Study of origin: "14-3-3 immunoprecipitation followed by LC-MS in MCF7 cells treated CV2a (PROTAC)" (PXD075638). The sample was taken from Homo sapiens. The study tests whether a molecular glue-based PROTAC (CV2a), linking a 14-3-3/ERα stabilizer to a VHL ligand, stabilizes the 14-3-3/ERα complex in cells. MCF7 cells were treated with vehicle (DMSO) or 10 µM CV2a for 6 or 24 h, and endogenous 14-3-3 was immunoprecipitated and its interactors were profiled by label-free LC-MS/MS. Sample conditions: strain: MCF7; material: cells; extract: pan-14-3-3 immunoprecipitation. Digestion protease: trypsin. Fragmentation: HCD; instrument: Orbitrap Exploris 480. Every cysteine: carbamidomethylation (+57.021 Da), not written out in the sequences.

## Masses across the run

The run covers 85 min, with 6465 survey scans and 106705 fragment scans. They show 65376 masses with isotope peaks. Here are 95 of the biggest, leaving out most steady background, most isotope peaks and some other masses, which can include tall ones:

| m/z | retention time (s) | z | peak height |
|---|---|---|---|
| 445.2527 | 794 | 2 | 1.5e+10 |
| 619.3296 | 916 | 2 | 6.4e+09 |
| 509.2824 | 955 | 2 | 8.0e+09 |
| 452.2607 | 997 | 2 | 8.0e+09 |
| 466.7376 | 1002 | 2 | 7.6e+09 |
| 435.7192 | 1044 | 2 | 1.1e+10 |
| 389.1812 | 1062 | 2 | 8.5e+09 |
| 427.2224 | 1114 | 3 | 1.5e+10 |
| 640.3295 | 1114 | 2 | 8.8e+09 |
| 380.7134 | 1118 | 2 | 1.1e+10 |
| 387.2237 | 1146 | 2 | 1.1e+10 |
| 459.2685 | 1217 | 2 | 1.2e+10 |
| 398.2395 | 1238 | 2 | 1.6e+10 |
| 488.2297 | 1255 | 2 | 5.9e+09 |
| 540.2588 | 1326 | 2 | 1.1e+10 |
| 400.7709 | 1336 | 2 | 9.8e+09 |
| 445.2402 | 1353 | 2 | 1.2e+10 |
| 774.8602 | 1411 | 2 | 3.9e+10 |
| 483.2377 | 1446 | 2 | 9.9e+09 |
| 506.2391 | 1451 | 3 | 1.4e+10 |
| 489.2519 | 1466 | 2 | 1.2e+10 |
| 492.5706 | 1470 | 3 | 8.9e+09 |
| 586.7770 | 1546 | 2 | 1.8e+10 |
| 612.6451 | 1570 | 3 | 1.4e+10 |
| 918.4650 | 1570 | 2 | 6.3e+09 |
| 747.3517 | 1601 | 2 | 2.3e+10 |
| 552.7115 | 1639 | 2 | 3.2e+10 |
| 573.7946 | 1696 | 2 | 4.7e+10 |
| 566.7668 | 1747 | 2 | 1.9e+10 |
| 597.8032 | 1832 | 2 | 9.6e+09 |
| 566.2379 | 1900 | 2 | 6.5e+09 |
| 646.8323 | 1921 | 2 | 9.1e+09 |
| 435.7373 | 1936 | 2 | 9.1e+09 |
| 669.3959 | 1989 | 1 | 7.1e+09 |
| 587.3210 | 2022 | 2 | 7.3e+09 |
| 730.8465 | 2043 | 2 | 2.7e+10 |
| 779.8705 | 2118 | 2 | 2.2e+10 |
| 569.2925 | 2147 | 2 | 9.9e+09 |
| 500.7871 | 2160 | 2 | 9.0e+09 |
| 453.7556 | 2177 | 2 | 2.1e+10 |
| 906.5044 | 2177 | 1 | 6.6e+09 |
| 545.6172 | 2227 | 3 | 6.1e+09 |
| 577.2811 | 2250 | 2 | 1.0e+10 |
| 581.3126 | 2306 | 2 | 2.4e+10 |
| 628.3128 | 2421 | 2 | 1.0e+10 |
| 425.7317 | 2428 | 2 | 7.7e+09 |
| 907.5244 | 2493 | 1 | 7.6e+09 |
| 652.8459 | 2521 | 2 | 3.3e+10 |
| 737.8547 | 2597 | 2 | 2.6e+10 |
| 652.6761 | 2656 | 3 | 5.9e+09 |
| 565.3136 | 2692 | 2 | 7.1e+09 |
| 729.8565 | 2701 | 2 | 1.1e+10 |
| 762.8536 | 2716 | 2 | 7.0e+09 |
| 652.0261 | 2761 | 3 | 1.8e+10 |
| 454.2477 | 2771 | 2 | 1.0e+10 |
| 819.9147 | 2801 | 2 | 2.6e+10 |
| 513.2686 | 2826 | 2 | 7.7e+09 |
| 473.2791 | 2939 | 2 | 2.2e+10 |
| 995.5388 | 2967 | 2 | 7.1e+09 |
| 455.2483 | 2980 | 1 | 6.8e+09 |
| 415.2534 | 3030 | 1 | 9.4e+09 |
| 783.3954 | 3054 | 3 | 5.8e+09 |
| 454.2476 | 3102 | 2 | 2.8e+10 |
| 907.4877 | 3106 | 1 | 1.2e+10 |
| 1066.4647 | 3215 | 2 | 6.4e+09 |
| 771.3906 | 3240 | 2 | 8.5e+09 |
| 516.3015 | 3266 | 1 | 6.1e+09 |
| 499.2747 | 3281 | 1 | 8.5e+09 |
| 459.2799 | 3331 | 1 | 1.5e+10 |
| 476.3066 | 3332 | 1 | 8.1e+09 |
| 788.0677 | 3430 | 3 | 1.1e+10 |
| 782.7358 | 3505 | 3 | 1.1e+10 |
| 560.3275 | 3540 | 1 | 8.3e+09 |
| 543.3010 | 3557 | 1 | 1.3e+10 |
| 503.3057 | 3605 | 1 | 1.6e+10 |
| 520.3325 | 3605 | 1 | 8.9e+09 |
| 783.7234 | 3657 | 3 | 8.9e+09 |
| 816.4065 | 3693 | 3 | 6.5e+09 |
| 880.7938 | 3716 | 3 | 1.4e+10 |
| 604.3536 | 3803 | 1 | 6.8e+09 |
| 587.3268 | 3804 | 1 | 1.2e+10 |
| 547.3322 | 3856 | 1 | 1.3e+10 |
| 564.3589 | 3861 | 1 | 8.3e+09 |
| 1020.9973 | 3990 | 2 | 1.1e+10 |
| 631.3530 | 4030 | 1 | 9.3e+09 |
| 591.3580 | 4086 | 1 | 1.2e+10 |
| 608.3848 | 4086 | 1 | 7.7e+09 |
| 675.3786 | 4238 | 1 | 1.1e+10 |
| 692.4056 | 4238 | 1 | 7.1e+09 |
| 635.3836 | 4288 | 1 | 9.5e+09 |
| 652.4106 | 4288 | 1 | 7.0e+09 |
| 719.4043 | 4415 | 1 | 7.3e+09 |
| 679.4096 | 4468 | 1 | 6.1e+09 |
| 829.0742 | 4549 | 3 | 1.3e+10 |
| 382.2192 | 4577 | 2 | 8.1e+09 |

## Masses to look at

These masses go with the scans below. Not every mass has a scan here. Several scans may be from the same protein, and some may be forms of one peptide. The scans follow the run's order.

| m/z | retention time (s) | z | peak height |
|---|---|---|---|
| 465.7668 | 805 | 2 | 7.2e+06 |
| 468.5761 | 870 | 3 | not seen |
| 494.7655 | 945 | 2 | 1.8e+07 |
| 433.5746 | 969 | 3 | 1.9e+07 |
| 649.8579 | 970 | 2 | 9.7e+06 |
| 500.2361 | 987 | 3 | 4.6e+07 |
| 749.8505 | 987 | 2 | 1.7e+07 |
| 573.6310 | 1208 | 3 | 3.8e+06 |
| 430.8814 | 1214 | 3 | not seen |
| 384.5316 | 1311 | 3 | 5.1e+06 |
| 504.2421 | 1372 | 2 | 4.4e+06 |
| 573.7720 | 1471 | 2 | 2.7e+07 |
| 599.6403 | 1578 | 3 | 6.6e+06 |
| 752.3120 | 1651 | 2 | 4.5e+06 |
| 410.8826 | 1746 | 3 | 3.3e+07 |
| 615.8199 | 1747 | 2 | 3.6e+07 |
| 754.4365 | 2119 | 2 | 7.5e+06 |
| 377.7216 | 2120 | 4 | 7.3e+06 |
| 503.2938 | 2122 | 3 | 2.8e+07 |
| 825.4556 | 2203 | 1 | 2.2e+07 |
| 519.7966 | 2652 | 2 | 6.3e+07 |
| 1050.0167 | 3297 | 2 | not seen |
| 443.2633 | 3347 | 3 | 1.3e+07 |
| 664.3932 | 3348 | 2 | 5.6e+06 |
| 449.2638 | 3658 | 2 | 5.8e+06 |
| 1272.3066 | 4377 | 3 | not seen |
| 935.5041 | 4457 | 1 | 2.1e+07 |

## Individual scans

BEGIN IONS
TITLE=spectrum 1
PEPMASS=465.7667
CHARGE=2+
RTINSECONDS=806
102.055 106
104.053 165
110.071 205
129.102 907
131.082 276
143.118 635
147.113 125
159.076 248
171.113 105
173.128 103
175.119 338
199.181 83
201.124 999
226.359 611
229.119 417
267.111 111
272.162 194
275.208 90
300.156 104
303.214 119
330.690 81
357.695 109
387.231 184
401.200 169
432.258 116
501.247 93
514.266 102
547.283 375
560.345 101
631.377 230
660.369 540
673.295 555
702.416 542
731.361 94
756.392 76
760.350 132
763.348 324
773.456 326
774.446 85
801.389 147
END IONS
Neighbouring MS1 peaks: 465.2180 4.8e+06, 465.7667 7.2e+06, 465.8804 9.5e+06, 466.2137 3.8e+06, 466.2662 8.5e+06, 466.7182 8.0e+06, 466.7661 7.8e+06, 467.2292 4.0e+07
Candidate: DLAAADVKK
Certainty: 0.99
Runners-up: none close
Fragment annotation:
ion	m/z
y1	147.113
y2	275.208
y5	560.345
y6	631.377
y7	702.416
b2	229.119
b3	300.156
y1-H2O	129.102
a2	201.124
a3	272.162

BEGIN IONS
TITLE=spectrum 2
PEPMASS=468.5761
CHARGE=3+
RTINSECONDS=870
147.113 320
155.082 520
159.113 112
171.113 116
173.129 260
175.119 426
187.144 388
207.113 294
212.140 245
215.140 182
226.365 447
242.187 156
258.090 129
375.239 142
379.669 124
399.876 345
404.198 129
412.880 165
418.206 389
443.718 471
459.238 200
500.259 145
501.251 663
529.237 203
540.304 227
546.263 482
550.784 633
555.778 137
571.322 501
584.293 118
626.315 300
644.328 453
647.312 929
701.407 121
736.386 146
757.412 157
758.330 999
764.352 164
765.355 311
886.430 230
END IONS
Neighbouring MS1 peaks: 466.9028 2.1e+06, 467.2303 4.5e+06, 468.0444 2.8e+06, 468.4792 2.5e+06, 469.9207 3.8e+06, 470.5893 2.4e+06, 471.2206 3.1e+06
Candidate: KLEN[Deamidated]GTITQNER
Certainty: 0.90
Runners-up: none close
Fragment annotation:
ion	m/z
y1	175.119
y3	418.206
y4	546.263
y5	647.312
b2	242.187
b6	644.328
b7	757.412
b10^2	550.784
y4-NH3	529.237
b6-H2O	626.315

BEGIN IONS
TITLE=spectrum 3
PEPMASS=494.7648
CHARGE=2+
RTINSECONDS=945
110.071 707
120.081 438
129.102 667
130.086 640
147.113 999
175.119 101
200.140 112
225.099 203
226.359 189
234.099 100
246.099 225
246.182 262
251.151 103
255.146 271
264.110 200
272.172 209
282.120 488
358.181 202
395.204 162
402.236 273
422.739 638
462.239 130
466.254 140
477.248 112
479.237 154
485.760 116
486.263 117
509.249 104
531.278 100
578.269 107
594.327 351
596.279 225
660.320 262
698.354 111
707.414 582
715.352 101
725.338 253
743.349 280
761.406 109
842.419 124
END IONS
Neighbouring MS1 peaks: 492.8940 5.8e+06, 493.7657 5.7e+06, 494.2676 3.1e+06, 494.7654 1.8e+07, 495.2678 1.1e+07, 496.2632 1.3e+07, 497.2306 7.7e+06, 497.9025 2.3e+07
Candidate: GSHLNSFVK
Certainty: 0.99
Runners-up: none close
Fragment annotation:
ion	m/z
y1	147.113
y2	246.182
y5	594.327
y6	707.414
y7^2	422.739
y8^2	466.254
b3	282.120
b4	395.204
b5	509.249
b6	596.279
b7	743.349
b8	842.419
y1-H2O	129.102
y1-NH3	130.086
b3-H2O	264.110
b6-H2O	578.269
b7-H2O	725.338
a7	715.352
prec-H2O^2	485.760
internal SH	225.099
internal HL	251.151
internal LNSF	462.239
imm. H	110.071
imm. F	120.081
prec-H2O^2 M+1	486.263

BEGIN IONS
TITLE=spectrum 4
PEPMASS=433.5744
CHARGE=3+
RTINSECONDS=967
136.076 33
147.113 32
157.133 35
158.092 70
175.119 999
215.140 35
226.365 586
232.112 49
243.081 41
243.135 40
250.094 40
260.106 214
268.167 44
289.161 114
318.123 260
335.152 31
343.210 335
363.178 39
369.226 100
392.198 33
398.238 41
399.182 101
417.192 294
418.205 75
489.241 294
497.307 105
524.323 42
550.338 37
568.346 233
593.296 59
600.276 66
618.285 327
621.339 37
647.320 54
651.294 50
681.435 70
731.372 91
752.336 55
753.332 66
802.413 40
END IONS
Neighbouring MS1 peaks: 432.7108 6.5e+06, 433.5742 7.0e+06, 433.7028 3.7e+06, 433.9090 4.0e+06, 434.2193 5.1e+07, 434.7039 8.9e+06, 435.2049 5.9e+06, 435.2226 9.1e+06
Candidate: KTAPVALEAENR
Certainty: 0.99
Runners-up: none close
Fragment annotation:
ion	m/z
y1	175.119
y2	289.161
y3	418.205
y4	489.241
y5	618.285
y6	731.372
y7	802.413
b4	398.238
b5	497.307
b6	568.346
b7	681.435
y1-NH3	158.092
y5-H2O	600.276
b6-H2O	550.338
internal LE-CO	215.140
internal LE	243.135
internal APV	268.167

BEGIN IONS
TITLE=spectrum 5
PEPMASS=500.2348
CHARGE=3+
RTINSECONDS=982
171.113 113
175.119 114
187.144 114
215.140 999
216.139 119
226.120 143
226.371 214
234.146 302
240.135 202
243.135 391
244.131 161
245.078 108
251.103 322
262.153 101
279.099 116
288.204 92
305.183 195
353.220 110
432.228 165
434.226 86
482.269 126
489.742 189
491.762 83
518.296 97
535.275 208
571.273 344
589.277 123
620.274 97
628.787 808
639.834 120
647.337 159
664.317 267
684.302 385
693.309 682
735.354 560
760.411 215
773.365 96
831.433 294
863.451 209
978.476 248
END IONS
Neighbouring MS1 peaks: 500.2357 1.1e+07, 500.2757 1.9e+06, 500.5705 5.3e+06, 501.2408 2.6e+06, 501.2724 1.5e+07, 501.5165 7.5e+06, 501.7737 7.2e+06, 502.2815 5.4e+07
Candidate: LEDYDKAETEASK
Certainty: 0.99
Runners-up: none close
Fragment annotation:
ion	m/z
y2	234.146
y3	305.183
y4	434.226
y5	535.275
y6	664.317
y7	735.354
y8	863.451
y8^2	432.228
y9	978.476
y9^2	489.742
y10^2	571.273
y11^2	628.787
y12^2	693.309
b2	243.135
y11-NH3^2	620.274
y12-H2O^2	684.302
a2	215.140
internal DK	244.131
internal ED	245.078
internal DY-CO	251.103
internal DY	279.099

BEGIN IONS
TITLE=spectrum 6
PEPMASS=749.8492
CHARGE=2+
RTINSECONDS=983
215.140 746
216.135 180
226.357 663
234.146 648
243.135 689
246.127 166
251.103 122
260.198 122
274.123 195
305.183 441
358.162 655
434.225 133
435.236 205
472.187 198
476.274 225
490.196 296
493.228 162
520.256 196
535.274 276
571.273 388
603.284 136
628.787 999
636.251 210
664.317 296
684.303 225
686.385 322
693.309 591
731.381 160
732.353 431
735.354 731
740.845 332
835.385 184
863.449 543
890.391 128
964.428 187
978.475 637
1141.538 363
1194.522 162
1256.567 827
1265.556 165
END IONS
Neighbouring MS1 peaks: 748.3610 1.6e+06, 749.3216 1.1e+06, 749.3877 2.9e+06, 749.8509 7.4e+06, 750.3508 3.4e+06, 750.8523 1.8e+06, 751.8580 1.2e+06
The same neutral mass as scan 5, at another charge and at about the same time. Recurring here: scan 5's y5, y6, y7, y8, y9, y10^2, y11^2 and y12^2.
Candidate: LEDYDKAETEASK
Certainty: 0.99
Runners-up: none close
Fragment annotation:
ion	m/z
y2	234.146
y3	305.183
y4	434.225
y5	535.274
y6	664.317
y7	735.354
y8	863.449
y9	978.475
y10	1141.538
y10^2	571.273
y11	1256.567
y11^2	628.787
y12^2	693.309
b2	243.135
b3	358.162
b5	636.251
b7	835.385
b8	964.428
b10	1194.522
b11	1265.556
y2-H2O	216.135
y12-H2O^2	684.303
a2	215.140
prec-H2O^2	740.845

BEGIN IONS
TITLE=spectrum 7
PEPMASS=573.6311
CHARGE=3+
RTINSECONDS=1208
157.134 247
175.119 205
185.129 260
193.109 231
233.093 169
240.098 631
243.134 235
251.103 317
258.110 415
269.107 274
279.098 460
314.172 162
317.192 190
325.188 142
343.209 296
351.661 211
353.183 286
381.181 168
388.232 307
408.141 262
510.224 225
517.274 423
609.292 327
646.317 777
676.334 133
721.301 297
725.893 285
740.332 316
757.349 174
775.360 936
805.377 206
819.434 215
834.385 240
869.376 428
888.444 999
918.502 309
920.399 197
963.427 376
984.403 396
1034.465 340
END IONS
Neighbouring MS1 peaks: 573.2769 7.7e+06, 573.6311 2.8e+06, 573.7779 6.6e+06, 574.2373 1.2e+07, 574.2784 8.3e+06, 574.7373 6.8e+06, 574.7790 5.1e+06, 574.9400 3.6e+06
Candidate: HMPGAAHVVGSQTLASR
Certainty: 0.90
Runners-up: none close
Fragment annotation:
ion	m/z
y1	175.119
y8	819.434
y9	918.502
y15^2	725.893
b2	269.107
b7^2	351.661
Another precursor seems to contribute: YDEMVESM[Oxidation]K, charge 2, m/z 574.24; its peaks: b2 279.098, y3 381.181, b3 408.141, y4 510.224, y5 609.292, y6 740.332, y7 869.376, y8 984.403

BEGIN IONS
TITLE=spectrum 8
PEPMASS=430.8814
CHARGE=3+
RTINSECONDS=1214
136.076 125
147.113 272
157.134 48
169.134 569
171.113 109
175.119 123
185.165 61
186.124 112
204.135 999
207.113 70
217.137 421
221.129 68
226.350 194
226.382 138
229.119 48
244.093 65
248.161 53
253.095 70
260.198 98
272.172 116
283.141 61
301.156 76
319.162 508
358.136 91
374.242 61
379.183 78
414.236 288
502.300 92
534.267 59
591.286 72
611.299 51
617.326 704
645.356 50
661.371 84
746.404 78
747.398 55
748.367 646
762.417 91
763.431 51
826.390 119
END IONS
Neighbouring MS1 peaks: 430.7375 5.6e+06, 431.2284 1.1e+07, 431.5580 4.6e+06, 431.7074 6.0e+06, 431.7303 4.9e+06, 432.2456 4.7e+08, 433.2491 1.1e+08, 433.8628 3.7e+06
Candidate: VIDHSQYLCR
Certainty: 0.90
Runners-up: none close
Fragment annotation:
ion	m/z
y1	175.119
y4	611.299
y6	826.390
b5-H2O	534.267
a2	185.165
imm. Y	136.076

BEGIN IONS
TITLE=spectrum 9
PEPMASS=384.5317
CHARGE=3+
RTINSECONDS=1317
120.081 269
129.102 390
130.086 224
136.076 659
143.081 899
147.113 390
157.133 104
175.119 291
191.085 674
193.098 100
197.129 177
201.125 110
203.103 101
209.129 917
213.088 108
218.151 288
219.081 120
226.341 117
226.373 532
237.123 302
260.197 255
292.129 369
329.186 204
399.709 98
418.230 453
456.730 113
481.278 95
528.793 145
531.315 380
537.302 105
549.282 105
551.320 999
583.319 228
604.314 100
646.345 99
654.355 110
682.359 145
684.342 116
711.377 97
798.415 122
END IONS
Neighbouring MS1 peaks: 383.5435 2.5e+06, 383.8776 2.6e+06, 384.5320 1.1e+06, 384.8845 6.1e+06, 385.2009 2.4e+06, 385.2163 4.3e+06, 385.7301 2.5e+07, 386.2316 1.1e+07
Candidate: AAPDLGSHLDR
Certainty: 0.90
Runners-up: none close
Fragment annotation:
ion	m/z
y1	175.119
y6	684.342
y8^2	456.730
b2	143.081

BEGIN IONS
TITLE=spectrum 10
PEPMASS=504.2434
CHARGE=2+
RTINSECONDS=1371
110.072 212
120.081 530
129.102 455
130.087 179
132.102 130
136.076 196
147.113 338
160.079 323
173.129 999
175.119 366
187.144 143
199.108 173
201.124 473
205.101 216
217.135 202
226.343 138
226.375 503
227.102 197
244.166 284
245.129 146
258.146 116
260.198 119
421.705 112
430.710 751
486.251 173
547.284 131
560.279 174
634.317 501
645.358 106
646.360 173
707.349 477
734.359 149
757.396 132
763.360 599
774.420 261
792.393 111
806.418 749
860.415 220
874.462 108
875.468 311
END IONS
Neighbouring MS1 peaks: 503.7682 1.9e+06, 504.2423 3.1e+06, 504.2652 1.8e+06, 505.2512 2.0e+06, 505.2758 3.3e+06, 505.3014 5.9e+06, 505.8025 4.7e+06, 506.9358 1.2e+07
Candidate: FPESSVADR
Certainty: 0.99
Runners-up: none close
Fragment annotation:
ion	m/z
y1	175.119
y5	547.284
y6	634.317
y7	763.360
y8	860.415
y8^2	430.710
b2	245.129
y8-H2O^2	421.705
a2	217.135
internal SVA	258.146
imm. F	120.081

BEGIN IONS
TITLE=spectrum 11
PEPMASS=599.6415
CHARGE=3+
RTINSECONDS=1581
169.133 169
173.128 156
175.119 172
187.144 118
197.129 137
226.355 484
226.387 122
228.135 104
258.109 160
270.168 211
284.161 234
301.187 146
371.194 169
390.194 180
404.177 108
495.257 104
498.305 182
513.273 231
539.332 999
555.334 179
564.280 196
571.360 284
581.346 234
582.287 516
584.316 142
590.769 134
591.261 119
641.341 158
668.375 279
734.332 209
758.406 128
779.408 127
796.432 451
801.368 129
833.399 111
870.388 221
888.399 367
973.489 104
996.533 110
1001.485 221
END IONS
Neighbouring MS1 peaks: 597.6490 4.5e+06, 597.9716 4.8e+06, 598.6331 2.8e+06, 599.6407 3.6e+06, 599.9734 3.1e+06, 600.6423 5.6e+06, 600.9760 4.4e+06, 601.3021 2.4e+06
Candidate: RPTSAAGCSLQEPGPLR
Certainty: 0.99
Runners-up: none close
Fragment annotation:
ion	m/z
y1	175.119
y5	539.332
y5^2	270.168
y6	668.375
y7	796.432
b6	584.316
b7	641.341
b8	801.368
b9	888.399
b10	1001.485
y7-NH3	779.408
b9-H2O	870.388
a10	973.489
internal QE	258.109
internal LQE	371.194

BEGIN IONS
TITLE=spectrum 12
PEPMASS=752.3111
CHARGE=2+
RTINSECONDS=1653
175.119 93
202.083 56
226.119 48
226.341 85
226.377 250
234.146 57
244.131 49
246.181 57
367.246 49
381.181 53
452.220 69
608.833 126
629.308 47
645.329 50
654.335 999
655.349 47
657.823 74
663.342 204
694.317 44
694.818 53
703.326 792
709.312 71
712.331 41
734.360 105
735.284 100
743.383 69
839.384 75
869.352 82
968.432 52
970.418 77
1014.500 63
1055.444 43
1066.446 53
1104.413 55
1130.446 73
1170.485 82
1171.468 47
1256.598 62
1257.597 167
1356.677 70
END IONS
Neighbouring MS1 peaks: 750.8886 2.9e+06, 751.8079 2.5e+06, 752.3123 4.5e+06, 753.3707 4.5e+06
Candidate: AATECMCNLAM[Oxidation]SK as its M+1 isotope
Certainty: 0.90
Runners-up: none close
Fragment annotation:
ion	m/z
y2	234.146
y3	381.181
y4	452.220
y7	839.384
y8	970.418
y9	1130.446
b3	244.131
y9-CH4SO	1066.446
b3-H2O	226.119

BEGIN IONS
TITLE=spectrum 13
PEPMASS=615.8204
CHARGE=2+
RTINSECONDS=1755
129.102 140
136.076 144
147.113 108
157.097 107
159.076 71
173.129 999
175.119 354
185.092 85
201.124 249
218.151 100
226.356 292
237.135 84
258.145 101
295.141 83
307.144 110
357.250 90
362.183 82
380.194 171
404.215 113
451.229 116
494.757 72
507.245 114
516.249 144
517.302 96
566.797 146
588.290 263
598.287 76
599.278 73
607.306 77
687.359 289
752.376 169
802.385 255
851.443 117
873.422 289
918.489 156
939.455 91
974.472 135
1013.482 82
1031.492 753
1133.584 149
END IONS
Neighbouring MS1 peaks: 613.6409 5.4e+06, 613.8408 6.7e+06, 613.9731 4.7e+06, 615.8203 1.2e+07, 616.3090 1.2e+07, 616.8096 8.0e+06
Candidate: ELHVFVAQCK
Certainty: 0.99
Runners-up: none close
Fragment annotation:
ion	m/z
y1	147.113
y2	307.144
y6	752.376
y7	851.443
y8^2	494.757
b3	380.194
y1-H2O	129.102
b3-H2O	362.183
prec-NH3^2	607.306

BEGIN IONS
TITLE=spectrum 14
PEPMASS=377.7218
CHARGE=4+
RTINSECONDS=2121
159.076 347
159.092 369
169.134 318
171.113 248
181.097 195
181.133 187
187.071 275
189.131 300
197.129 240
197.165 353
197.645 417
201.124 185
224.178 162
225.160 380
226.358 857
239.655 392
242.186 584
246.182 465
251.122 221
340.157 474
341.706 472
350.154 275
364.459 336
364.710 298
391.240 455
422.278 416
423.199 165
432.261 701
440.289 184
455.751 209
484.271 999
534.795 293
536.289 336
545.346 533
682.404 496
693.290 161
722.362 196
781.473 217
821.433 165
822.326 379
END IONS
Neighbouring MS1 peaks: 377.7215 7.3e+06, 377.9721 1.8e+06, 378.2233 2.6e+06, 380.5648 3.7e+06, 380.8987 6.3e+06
Candidate: KLPTTGEVHIWVK
Certainty: 0.99
Runners-up: none close
Fragment annotation:
ion	m/z
y2	246.182
y3	432.261
y4	545.346
y5	682.404
y5^2	341.706
y6	781.473
y6^2	391.240
y8^2	484.271
y9^2	534.795
b2	242.186
b4	440.289
b2-H2O	224.178
b2-NH3	225.160
b4-H2O	422.278
internal TG	159.076
internal GE	187.071
internal GEVH	423.199
imm. W	159.092

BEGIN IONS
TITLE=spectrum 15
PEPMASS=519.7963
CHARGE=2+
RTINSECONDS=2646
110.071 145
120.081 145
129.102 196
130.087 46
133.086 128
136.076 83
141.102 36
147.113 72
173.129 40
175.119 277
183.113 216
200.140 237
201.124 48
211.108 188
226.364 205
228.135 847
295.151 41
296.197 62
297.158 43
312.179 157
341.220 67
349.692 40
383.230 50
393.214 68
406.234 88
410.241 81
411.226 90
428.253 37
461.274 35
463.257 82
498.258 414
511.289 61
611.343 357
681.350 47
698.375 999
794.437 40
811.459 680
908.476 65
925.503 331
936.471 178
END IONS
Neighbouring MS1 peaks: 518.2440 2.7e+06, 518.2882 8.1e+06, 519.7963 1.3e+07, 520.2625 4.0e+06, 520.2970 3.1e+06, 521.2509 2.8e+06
Candidate: LNLSIWHR
Certainty: 0.99
Runners-up: none close
Fragment annotation:
ion	m/z
y1	175.119
y2	312.179
y3	498.258
y4	611.343
y5	698.375
y5^2	349.692
y6	811.459
y6^2	406.234
y7	925.503
y7^2	463.257
b2	228.135
b3	341.220
b4	428.253
y2-NH3	295.151
y5-NH3	681.350
y6-NH3	794.437
y7-NH3	908.476
b2-NH3	211.108
b4-H2O	410.241
b4-NH3	411.226
a2	200.140
prec-NH3^2	511.289
internal LS-CO	173.129
internal LS-H2O	183.113
internal LS	201.124
imm. H	110.071

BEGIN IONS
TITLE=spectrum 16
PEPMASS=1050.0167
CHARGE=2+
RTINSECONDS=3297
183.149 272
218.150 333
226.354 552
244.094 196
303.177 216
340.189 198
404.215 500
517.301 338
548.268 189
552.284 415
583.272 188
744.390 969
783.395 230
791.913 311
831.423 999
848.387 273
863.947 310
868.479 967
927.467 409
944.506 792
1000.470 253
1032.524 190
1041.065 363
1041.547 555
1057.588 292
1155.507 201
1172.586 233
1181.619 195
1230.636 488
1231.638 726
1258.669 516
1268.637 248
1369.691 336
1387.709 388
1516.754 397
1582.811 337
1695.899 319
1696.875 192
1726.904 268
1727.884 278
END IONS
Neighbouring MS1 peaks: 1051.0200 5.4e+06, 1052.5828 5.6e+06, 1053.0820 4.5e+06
Candidate: GGEEPIEESNILSPVQDGTK
Certainty: 0.99
Runners-up: none close
Fragment annotation:
ion	m/z
y5	548.268
y7	744.390
y8	831.423
y9	944.506
y10	1057.588
y12	1258.669
y13	1387.709
y14	1516.754
y16	1726.904
y16^2	863.947
b3	244.094
b6	583.272
b11	1155.507
y13-H2O	1369.691
internal EPI	340.189

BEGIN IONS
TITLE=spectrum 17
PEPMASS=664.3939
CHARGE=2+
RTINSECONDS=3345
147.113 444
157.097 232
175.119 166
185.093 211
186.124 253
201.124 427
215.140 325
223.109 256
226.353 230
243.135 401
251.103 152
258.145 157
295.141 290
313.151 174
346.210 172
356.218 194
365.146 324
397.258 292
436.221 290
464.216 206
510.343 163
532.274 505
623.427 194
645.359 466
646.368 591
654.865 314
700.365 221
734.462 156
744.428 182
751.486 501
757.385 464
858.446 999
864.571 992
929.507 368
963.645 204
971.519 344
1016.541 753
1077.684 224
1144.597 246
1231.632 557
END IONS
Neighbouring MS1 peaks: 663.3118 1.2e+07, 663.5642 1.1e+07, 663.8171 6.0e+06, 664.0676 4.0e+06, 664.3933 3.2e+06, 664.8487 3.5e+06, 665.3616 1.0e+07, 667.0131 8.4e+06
Candidate: YSNVIQLLHIK
Certainty: 0.99
Runners-up: none close
Fragment annotation:
ion	m/z
y1	147.113
y3	397.258
y4	510.343
y5	623.427
y6	751.486
y7	864.571
y8	963.645
y9	1077.684
b2	251.103
b3	365.146
b4	464.216
y6-NH3	734.462
a2	223.109
a4	436.221

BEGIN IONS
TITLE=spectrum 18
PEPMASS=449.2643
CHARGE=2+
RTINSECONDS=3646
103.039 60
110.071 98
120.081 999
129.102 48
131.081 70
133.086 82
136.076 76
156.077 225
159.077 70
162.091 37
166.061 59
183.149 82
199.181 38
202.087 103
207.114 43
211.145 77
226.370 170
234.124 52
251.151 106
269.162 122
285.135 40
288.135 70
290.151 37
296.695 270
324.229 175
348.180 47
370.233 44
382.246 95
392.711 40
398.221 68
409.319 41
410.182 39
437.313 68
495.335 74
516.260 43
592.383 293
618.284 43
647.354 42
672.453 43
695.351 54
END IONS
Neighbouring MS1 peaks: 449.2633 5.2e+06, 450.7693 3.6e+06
Candidate: ASFPILLH
Certainty: 0.99
Runners-up: none close
Fragment annotation:
ion	m/z
y1	156.077
y2	269.162
y3	382.246
y4	495.335
y5	592.383
y5^2	296.695
y6^2	370.233
b2	159.077
y2-H2O	251.151
b3-H2O	288.135
a2	131.081
internal PI-CO	183.149
internal PI	211.145
internal PIL	324.229
internal PILL	437.313
imm. H	110.071
imm. F	120.081

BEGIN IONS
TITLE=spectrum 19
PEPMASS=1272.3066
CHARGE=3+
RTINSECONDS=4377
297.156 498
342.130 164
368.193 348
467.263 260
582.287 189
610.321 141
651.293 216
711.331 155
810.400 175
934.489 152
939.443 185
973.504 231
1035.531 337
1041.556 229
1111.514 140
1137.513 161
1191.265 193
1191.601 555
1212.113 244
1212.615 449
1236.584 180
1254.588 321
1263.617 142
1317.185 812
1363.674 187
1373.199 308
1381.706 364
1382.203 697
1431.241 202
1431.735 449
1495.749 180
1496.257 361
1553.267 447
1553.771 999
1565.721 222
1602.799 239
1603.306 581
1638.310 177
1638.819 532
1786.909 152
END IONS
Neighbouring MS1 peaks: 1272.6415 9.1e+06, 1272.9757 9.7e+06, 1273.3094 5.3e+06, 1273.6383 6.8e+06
Candidate: no reliable match

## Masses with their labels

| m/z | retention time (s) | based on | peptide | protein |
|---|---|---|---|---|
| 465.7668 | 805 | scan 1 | DLAAADVKK | SYTL2 (or a close relative) |
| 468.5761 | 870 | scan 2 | KLEN[Deamidated]GTITQNER | ITPR2 |
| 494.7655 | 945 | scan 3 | GSHLNSFVK | SYTL2 (or a close relative) |
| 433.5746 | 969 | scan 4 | KTAPVALEAENR | SYTL2 (or a close relative) |
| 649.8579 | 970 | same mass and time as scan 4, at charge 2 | KTAPVALEAENR | SYTL2 (or a close relative) |
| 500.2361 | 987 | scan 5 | LEDYDKAETEASK | UNC45A |
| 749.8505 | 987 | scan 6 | LEDYDKAETEASK | UNC45A |
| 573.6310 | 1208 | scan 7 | HMPGAAHVVGSQTLASR | SHROOM3 |
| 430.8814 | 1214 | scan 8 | VIDHSQYLCR | BTBD9 |
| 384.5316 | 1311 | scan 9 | AAPDLGSHLDR | SHROOM3 |
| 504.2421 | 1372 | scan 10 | FPESSVADR | SHROOM3 |
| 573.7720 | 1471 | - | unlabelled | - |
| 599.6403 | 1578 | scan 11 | RPTSAAGCSLQEPGPLR | SHROOM3 |
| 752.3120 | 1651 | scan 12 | AATECMCNLAM[Oxidation]SK as its M+1 isotope | UNC45A |
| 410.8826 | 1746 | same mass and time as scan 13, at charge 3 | ELHVFVAQCK | SYTL2 (or a close relative) |
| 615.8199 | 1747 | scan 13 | ELHVFVAQCK | SYTL2 (or a close relative) |
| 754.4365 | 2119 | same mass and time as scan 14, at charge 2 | KLPTTGEVHIWVK | SYTL2 (or a close relative) |
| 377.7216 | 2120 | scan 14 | KLPTTGEVHIWVK | SYTL2 (or a close relative) |
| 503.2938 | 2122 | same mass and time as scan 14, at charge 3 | KLPTTGEVHIWVK | SYTL2 (or a close relative) |
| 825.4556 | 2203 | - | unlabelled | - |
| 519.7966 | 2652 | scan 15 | LNLSIWHR | SYTL2 (or a close relative) |
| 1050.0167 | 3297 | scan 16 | GGEEPIEESNILSPVQDGTK | ITPR2 |
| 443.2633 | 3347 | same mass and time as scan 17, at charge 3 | YSNVIQLLHIK | ITPR2 |
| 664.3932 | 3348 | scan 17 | YSNVIQLLHIK | ITPR2 |
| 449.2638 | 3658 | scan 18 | ASFPILLH | ITPR2 |
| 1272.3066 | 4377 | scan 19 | unlabelled | - |
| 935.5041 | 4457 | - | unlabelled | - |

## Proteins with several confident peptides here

- Scans 1, 3, 4, 13, 14 and 15: 6 peptides of Isoform 5 of Synaptotagmin-like protein 2 (SYTL2, Q9HCH5-7). These scans cover residues 966-984, 1036-1043, 1080-1091, 1109-1121 and 1131-1139 of its 1256 residues. Each could also come from a close relative.
- Scans 2, 16, 17 and 18: 4 peptides of Inositol 1,4,5-trisphosphate-gated calcium channel ITPR2 (ITPR2, Q14571). These scans cover residues 117-127, 458-469, 1148-1167 and 1350-1357 of its 2701 residues.
- Scans 5, 6 and 12: 2 peptides of Protein unc-45 homolog A (UNC45A, Q9H3U1). These scans cover residues 71-83 and 794-806 of its 944 residues.
- Scans 7, 9, 10 and 11: 4 peptides of Protein Shroom3 (SHROOM3, Q8TF72). These scans cover residues 708-718, 1049-1057, 1097-1113 and 1584-1600 of its 1996 residues.